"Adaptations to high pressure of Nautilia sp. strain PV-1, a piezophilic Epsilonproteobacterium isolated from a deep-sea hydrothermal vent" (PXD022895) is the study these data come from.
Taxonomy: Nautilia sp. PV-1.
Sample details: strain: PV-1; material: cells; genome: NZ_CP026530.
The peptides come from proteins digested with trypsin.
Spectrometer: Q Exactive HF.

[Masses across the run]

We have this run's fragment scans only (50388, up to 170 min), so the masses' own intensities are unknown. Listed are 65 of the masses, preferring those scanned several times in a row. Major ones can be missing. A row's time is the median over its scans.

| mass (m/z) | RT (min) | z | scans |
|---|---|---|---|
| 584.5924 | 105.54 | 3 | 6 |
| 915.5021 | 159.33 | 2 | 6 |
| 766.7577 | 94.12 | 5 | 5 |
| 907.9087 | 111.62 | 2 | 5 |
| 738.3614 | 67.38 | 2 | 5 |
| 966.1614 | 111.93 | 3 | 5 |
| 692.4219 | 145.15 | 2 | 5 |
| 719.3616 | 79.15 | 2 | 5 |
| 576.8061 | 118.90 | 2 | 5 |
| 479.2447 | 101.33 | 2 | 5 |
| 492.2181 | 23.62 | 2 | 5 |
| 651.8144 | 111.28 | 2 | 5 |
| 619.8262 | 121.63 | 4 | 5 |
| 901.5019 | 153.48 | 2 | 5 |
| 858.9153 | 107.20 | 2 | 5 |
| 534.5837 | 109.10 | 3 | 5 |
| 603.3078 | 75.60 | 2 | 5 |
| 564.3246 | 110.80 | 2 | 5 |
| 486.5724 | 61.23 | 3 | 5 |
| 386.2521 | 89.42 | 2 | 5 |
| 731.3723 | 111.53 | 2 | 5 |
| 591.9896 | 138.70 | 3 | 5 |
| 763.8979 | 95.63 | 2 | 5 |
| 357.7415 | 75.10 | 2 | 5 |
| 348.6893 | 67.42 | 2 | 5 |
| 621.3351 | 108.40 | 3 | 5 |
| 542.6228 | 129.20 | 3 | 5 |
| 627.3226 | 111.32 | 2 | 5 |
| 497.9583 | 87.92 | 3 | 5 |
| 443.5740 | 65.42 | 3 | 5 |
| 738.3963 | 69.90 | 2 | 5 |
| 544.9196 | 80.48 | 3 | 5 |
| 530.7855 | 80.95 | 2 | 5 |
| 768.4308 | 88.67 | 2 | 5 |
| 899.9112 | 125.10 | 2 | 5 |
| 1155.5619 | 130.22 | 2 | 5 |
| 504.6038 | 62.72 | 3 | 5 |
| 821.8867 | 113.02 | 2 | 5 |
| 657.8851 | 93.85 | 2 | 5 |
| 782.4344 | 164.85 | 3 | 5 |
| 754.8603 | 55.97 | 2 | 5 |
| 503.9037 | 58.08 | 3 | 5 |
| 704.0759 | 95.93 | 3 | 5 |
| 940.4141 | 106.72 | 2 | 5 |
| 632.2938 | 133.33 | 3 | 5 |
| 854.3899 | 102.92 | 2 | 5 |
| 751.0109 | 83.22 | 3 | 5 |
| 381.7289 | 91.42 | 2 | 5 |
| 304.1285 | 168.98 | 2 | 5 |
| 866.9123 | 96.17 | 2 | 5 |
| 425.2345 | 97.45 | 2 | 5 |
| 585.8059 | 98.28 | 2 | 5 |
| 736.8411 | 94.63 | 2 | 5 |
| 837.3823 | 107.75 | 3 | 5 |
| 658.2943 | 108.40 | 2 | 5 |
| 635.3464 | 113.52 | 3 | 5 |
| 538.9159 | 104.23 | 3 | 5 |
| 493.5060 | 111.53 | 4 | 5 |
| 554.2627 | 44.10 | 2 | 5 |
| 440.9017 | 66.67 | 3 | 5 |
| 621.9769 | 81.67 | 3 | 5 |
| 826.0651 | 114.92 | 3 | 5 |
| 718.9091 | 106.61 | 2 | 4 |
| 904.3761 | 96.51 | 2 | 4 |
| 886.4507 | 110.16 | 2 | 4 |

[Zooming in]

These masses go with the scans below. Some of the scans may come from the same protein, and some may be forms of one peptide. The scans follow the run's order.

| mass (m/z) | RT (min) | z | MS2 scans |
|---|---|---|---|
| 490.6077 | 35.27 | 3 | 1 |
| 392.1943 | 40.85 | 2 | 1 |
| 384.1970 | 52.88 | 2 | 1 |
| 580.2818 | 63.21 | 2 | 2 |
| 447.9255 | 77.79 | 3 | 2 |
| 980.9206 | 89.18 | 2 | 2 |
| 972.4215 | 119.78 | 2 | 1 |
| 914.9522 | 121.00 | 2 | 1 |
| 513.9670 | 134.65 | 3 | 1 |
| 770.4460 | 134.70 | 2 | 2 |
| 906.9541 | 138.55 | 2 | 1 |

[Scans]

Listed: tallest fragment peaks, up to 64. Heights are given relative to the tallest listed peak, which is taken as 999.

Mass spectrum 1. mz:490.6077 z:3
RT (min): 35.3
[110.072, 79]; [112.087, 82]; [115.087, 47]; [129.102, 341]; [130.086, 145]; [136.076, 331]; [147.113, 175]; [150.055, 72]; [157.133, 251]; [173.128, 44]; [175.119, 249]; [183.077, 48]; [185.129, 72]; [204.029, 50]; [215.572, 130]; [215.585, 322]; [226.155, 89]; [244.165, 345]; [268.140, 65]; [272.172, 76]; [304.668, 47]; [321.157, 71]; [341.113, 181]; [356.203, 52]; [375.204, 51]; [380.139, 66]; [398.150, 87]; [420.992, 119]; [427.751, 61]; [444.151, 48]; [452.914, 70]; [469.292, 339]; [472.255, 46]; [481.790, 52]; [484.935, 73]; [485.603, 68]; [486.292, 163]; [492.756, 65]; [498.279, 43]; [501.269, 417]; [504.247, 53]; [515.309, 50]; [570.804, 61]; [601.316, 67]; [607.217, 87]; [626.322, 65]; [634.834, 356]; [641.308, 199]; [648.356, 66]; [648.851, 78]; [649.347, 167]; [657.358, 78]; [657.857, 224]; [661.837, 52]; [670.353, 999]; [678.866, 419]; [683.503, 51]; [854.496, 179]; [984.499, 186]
Hits: {"IAQRPFGGQSRPR": "fairly high"}
Marked peaks: 112.087 (imm R-NH3), 157.133 (a2), 175.119 (y1), 185.129 (b2), 272.172 (y2), 356.203 (AQR internal), 452.914 (y12+++), 469.292 (b4), 484.935 (precursor-NH3+++), 492.756 (y9-NH3++), 498.279 (y4-NH3), 501.269 (y9++), 515.309 (y4), 570.804 (y10-NH3++), 634.834 (y11-NH3++), 648.356 (b12++), 670.353 (y12-NH3++), 678.866 (y12++), 984.499 (y9-NH3)

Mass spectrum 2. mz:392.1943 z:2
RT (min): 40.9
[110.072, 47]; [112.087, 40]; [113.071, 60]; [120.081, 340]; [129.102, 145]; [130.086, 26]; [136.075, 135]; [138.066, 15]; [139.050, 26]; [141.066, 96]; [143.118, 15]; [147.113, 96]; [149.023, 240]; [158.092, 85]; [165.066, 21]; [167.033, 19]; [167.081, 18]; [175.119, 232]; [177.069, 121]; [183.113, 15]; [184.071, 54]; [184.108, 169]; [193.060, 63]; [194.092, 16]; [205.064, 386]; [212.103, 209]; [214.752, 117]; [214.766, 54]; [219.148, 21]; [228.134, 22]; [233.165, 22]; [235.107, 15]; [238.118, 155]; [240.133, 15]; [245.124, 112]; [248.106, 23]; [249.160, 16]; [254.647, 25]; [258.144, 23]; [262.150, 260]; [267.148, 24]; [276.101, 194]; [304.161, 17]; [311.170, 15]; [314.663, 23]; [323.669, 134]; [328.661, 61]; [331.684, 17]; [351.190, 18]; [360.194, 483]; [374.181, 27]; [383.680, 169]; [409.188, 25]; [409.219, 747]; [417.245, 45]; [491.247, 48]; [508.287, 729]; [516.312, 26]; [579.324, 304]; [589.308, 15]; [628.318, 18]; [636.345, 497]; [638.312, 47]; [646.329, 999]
Hits: {"M[Oxidation]GAVFSR": "high"}
Marked peaks: 112.087 (imm R-NH3), 120.081 (imm F), 141.066 (b2-CH4SO), 158.092 (y1-NH3), 175.119 (y1), 177.069 (a2), 205.064 (b2), 212.103 (b3-CH4SO), 228.134 (GAV internal), 235.107 (FS internal), 245.124 (y2-NH3), 248.106 (a3), 254.647 (y4++), 262.150 (y2), 276.101 (b3), 311.170 (b4-CH4SO), 360.194 (precursor-CH4SO++), 383.680 (precursor-NH3++), 409.219 (y3), 508.287 (y4), 579.324 (y5), 636.345 (y6)

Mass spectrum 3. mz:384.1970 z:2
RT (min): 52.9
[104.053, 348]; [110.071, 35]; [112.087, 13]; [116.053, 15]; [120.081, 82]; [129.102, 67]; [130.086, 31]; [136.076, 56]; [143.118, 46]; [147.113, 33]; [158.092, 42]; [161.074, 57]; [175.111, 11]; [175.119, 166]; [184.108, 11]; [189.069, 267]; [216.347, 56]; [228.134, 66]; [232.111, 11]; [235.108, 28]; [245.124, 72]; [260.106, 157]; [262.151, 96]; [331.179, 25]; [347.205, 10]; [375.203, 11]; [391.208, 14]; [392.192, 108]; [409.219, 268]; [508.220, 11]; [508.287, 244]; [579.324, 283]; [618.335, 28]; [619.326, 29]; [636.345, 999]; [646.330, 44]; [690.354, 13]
Relative to scan 2, the neutral mass is about 15.99 Da lighter. The peaks in common include that scan's y1, y2, y3, y4, y5 and y6. Shifted by that mass: that scan's b2 to 189.069, b3 to 260.106.
Hits: {"MGAVFSR": "high"}
Marked peaks: 104.053 (imm M), 112.087 (imm R-NH3), 120.081 (imm F), 158.092 (y1-NH3), 161.074 (a2), 175.119 (y1), 189.069 (b2), 228.134 (GAV internal), 232.111 (a3), 235.108 (FS internal), 245.124 (y2-NH3), 260.106 (b3), 262.151 (y2), 375.203 (GAVF internal), 391.208 (y3-H2O), 392.192 (y3-NH3), 409.219 (y3), 508.287 (y4), 579.324 (y5), 618.335 (y6-H2O), 636.345 (y6)

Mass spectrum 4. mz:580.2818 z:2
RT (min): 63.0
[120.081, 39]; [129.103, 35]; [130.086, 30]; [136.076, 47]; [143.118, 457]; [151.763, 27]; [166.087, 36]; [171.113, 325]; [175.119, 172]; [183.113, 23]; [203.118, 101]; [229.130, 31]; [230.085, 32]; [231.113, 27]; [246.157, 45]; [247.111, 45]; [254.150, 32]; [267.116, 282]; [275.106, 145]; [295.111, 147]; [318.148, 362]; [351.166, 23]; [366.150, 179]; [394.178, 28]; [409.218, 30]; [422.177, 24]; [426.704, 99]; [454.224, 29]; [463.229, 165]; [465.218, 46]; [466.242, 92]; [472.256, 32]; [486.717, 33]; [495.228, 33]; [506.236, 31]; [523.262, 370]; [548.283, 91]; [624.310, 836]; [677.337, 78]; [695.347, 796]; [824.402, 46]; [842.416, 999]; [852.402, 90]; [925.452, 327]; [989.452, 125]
Hits: {"AVM[Oxidation]FATGGYAR": "high"}
Marked peaks: 120.081 (imm F), 136.076 (imm Y), 143.118 (a2), 171.113 (b2), 175.119 (y1), 229.130 (y2-NH3), 246.157 (y2), 247.111 (VM[Oxidation] internal), 254.150 (b3-CH4SO), 267.116 (M[Oxidation]F-CO internal), 295.111 (M[Oxidation]F internal), 318.148 (b3), 366.150 (M[Oxidation]FA internal), 394.178 (VM[Oxidation]F internal), 409.218 (y3), 463.229 (y9-CH4SO++), 465.218 (b4), 466.242 (y4), 472.256 (b5-CH4SO), 486.717 (y9-NH3++), 495.228 (y9++), 506.236 (y5-NH3), 523.262 (y5), 548.283 (precursor-CH4SO++), 624.310 (y6), 677.337 (y7-H2O), 695.347 (y7), 824.402 (y8-H2O), 842.416 (y8), 925.452 (y9-CH4SO), 989.452 (y9)

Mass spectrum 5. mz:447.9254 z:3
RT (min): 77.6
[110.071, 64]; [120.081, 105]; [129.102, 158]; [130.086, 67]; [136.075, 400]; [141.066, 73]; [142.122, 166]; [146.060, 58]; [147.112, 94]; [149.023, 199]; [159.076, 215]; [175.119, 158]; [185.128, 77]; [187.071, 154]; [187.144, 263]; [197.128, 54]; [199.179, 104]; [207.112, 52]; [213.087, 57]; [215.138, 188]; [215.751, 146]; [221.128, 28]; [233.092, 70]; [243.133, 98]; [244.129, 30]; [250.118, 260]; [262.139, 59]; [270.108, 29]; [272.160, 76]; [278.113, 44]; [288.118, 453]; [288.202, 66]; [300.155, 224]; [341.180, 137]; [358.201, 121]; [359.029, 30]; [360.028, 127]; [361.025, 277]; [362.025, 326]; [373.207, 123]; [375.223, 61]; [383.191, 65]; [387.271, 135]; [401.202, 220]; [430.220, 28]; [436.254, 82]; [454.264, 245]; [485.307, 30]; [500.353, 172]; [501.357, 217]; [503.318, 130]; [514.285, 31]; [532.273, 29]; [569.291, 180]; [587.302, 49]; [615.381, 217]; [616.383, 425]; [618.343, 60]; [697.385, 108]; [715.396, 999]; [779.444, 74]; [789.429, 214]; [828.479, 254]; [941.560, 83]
Hits: {"ITGEIIPDKLDK": "high"}
Marked peaks: 129.102 (y1-H2O), 130.086 (y1-NH3), 147.112 (y1), 187.144 (a2), 197.128 (b2-H2O), 215.138 (b2), 244.129 (y2-H2O), 262.139 (y2), 270.108 (TGE-H2O internal), 272.160 (b3), 288.118 (TGE internal), 300.155 (GEI internal), 341.180 (PDK internal), 358.201 (y6++), 373.207 (a4), 375.223 (y3), 383.191 (b4-H2O), 401.202 (b4), 454.264 (IPDK internal), 485.307 (y4-H2O), 503.318 (y4), 514.285 (b5), 569.291 (PDKLD internal), 618.343 (y5), 697.385 (y6-H2O), 715.396 (y6), 828.479 (y7), 941.560 (y8)

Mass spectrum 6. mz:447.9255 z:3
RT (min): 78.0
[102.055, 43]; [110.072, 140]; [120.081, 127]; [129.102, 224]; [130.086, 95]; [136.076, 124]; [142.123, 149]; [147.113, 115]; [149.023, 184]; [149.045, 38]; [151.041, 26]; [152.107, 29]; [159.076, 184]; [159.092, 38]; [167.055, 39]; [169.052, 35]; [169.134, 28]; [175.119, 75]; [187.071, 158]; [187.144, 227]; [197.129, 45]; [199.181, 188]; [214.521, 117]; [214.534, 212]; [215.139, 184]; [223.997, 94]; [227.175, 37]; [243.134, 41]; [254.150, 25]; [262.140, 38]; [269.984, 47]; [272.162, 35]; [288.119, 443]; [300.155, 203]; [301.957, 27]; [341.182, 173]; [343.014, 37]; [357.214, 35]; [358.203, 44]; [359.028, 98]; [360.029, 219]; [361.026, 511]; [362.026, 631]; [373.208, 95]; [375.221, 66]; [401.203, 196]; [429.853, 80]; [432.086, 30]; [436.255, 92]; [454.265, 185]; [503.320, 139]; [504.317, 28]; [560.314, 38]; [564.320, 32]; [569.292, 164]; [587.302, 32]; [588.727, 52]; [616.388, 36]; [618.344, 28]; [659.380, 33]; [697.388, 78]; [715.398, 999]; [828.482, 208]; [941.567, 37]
Same precursor as scan 5 and at about the same time. Shared peaks include that scan's y2, y3, y4, y5, y6, y6++, y7 and y8.
Hits: {"ITGEIIPDKLDK": "high"}
Marked peaks: 102.055 (imm E), 129.102 (y1-H2O), 130.086 (y1-NH3), 147.113 (y1), 187.144 (a2), 197.129 (b2-H2O), 215.139 (b2), 254.150 (b3-H2O), 262.140 (y2), 272.162 (b3), 288.119 (TGE internal), 300.155 (GEI internal), 341.182 (PDK internal), 357.214 (y3-H2O), 358.203 (y6++), 373.208 (a4), 375.221 (y3), 401.203 (b4), 454.265 (IPDK internal), 503.320 (y4), 564.320 (y10++), 569.292 (PDKLD internal), 618.344 (y5), 697.388 (y6-H2O), 715.398 (y6), 828.482 (y7), 941.567 (y8)

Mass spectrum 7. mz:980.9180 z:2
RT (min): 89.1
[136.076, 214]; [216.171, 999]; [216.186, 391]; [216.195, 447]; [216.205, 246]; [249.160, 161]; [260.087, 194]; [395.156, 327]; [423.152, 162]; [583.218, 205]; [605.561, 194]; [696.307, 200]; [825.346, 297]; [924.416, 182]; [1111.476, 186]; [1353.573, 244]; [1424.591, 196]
Hits: {"GSDYLADQDAVELM[Oxidation]C[Carbamidomethyl]EK isolated at M+1": "high"}
Marked peaks: 136.076 (imm Y), 260.087 (b3), 395.156 (a4), 423.152 (b4), 583.218 (y4), 696.307 (y5), 825.346 (y6), 924.416 (y7), 1353.573 (y11), 1424.591 (y12)

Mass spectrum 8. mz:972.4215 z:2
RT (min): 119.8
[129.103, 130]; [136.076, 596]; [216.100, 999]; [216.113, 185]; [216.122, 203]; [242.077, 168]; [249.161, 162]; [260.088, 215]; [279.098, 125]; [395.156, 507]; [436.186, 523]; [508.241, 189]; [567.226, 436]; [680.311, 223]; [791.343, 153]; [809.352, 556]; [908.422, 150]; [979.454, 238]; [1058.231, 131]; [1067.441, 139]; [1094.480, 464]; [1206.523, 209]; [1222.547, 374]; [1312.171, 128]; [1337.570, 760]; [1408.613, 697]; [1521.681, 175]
Hits: {"GSDYLADQDAVELMC[Carbamidomethyl]EK": "high"}
Marked peaks: 129.103 (y1-H2O), 136.076 (imm Y), 242.077 (b3-H2O), 260.088 (b3), 279.098 (DY internal), 436.186 (y3), 567.226 (y4), 680.311 (y5), 791.343 (y6-H2O), 809.352 (y6), 908.422 (y7), 979.454 (y8), 1094.480 (y9), 1222.547 (y10), 1337.570 (y11), 1408.613 (y12), 1521.681 (y13)

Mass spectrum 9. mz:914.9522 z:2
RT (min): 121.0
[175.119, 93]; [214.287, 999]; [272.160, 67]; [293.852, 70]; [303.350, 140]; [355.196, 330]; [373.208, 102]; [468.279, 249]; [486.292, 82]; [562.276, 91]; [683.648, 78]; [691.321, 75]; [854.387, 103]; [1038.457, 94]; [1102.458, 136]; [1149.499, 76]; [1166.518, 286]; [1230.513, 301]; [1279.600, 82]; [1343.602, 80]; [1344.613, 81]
Hits: {"TGLTLLQTM[Oxidation]YEQC[Carbamidomethyl]VR": "high"}
Marked peaks: 175.119 (y1), 272.160 (b3), 355.196 (b4-H2O), 373.208 (b4), 468.279 (b5-H2O), 486.292 (b5), 562.276 (y4), 691.321 (y5), 854.387 (y6), 1102.458 (y8), 1166.518 (y9-CH4SO), 1230.513 (y9), 1279.600 (y10-CH4SO), 1343.602 (y10), 1344.613 (y10 M+1)

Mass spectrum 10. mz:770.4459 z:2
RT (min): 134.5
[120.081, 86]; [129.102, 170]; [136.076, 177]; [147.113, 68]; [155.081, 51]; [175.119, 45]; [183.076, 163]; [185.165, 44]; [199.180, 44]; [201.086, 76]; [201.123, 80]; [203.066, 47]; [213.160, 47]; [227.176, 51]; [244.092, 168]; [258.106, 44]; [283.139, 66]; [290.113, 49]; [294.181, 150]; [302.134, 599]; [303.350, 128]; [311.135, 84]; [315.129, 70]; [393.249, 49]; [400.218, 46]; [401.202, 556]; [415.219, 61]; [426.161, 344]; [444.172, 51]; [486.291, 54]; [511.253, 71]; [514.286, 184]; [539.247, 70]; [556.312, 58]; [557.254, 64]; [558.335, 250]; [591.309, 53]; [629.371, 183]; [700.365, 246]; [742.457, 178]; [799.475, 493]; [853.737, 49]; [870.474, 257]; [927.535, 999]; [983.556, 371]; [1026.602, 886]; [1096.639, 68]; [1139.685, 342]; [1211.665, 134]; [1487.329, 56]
Hits: {"SDVVIVGAGLAGLAAAR": "high"}
Marked peaks: 175.119 (y1), 185.165 (VI-CO internal), 203.066 (b2), 213.160 (VI internal), 302.134 (b3), 401.202 (b4), 486.291 (a5), 514.286 (b5), 558.335 (y6), 629.371 (y7), 742.457 (y8), 799.475 (y9), 927.535 (y11), 1026.602 (y12), 1139.685 (y13)

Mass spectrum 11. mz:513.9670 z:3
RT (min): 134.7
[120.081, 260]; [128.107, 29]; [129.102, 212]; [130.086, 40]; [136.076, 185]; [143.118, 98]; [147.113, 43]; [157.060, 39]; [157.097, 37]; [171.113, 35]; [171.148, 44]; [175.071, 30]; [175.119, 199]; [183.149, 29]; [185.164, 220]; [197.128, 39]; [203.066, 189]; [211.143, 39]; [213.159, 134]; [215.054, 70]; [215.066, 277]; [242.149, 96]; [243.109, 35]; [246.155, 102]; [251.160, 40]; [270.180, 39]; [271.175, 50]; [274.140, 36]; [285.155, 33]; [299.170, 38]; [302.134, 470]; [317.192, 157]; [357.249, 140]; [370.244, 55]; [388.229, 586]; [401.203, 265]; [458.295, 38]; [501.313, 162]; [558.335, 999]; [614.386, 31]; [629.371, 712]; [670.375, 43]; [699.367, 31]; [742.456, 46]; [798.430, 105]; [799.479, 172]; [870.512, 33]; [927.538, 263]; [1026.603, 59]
The same neutral mass as scan 10, at another charge and at about the same time. Shared peaks include that scan's b4, y1, y6, y7, y8, y9, y11 and y12.
Hits: {"SDVVIVGAGLAGLAAAR": "high"}
Marked peaks: 129.102 (VG-CO internal), 143.118 (GL-CO internal), 157.097 (VG internal), 171.113 (GL internal), 175.071 (a2), 175.119 (y1), 185.164 (VI-CO internal), 203.066 (b2), 213.159 (VI internal), 242.149 (AGL internal), 246.155 (y2), 251.160 (y5++), 270.180 (IVG internal), 274.140 (a3), 285.155 (VGAG internal), 299.170 (GAGL internal), 302.134 (b3), 317.192 (y3), 388.229 (y4), 401.203 (b4), 501.313 (y5), 558.335 (y6), 629.371 (y7), 670.375 (b7), 742.456 (y8), 798.430 (b9), 799.479 (y9), 870.512 (y10), 927.538 (y11), 1026.603 (y12)

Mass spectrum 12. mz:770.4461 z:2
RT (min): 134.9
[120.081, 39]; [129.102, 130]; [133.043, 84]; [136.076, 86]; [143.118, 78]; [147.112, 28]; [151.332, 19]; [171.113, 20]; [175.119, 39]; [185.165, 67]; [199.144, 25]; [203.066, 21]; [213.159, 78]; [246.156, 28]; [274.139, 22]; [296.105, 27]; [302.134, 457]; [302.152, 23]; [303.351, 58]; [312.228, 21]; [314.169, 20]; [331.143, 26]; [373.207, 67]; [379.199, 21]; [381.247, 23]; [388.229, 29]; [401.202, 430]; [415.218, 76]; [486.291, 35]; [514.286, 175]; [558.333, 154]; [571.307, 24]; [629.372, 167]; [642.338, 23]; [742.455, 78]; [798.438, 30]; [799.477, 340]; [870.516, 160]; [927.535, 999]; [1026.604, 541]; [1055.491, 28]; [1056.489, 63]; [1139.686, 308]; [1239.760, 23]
Same precursor as scan 10 and at about the same time. Recurring here: scan 10's y1, y6, y7, y8, y9, y11, y12 and y13.
Hits: {"SDVVIVGAGLAGLAAAR": "high"}
Marked peaks: 143.118 (GL-CO internal), 171.113 (GL internal), 175.119 (y1), 185.165 (VI-CO internal), 199.144 (VV internal), 203.066 (b2), 213.159 (VI internal), 246.156 (y2), 274.139 (a3), 302.134 (b3), 312.228 (VVI internal), 314.169 (DVV internal), 373.207 (a4), 388.229 (y4), 401.202 (b4), 486.291 (a5), 514.286 (b5), 558.333 (y6), 629.372 (y7), 742.455 (y8), 798.438 (b9), 799.477 (y9), 870.516 (y10), 927.535 (y11), 1026.604 (y12), 1139.686 (y13)

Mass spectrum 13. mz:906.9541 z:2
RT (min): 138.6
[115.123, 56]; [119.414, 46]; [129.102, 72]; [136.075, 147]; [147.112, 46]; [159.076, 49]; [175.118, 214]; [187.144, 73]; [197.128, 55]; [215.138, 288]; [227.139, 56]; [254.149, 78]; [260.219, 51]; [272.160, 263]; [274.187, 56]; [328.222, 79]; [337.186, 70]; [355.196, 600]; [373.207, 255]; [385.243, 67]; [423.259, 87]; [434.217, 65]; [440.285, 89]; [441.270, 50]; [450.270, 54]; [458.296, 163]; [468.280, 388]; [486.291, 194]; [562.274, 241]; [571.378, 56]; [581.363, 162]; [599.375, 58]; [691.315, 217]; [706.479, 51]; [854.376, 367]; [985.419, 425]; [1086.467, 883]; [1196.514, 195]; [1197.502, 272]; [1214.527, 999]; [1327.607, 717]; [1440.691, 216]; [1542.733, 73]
Against scan 9, this peptide measures about 16.00 Da lighter. Recurring here: scan 9's b3, b4, b5, y1, y4, y5 and y6. Moved by the same mass: that scan's y8 to 1086.467, y9 to 1214.527, y10 to 1327.607.
Hits: {"TGLTLLQTMYEQC[Carbamidomethyl]VR": "high"}
Marked peaks: 136.075 (imm Y), 159.076 (b2), 175.118 (y1), 187.144 (LT-CO internal), 197.128 (LT-H2O internal), 215.138 (LT internal), 254.149 (b3-H2O), 272.160 (b3), 274.187 (y2), 328.222 (LTL internal), 355.196 (b4-H2O), 373.207 (b4), 385.243 (GLTL internal), 434.217 (y3), 458.296 (a5), 468.280 (b5-H2O), 486.291 (b5), 562.274 (y4), 571.378 (a6), 581.363 (b6-H2O), 599.375 (b6), 691.315 (y5), 854.376 (y6), 985.419 (y7), 1086.467 (y8), 1196.514 (y9-H2O), 1197.502 (y9-NH3), 1214.527 (y9), 1327.607 (y10), 1440.691 (y11)

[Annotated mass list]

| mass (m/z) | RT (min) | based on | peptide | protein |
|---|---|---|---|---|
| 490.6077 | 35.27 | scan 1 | IAQRPFGGQSRPR | Succinate dehydrogenase flavoprotein subunit (B9L9Z4) |
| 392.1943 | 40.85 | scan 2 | M[Oxidation]GAVFSR | Succinate dehydrogenase flavoprotein subunit (B9L9Z4) |
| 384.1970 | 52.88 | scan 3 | MGAVFSR | Succinate dehydrogenase flavoprotein subunit (B9L9Z4) |
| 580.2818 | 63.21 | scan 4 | AVM[Oxidation]FATGGYAR | Succinate dehydrogenase flavoprotein subunit (B9L9Z4) |
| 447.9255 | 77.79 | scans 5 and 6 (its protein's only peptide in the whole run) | ITGEIIPDKLDK | nuoK (rests on one peptide) |
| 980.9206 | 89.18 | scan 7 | GSDYLADQDAVELM[Oxidation]C[Carbamidomethyl]EK isolated at M+1 | Succinate dehydrogenase flavoprotein subunit (B9L9Z4) |
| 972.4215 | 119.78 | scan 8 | GSDYLADQDAVELMC[Carbamidomethyl]EK | Succinate dehydrogenase flavoprotein subunit (B9L9Z4) |
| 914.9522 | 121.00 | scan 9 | TGLTLLQTM[Oxidation]YEQC[Carbamidomethyl]VR | Succinate dehydrogenase flavoprotein subunit (B9L9Z4) |
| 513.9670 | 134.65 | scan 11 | SDVVIVGAGLAGLAAAR | Succinate dehydrogenase flavoprotein subunit (B9L9Z4) |
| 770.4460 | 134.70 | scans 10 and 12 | SDVVIVGAGLAGLAAAR | Succinate dehydrogenase flavoprotein subunit (B9L9Z4) |
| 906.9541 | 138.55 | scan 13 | TGLTLLQTMYEQC[Carbamidomethyl]VR | Succinate dehydrogenase flavoprotein subunit (B9L9Z4) |

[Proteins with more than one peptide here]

- Scans 1, 2, 3, 4, 7, 8, 9, 10, 11, 12 and 13: 6 peptides of Succinate dehydrogenase flavoprotein subunit (NAMH_1053, B9L9Z4, Nautilia profundicola). These scans cover residues 7-23, 72-88, 99-105, 111-123, 131-145 and 186-196 of its 568 residues.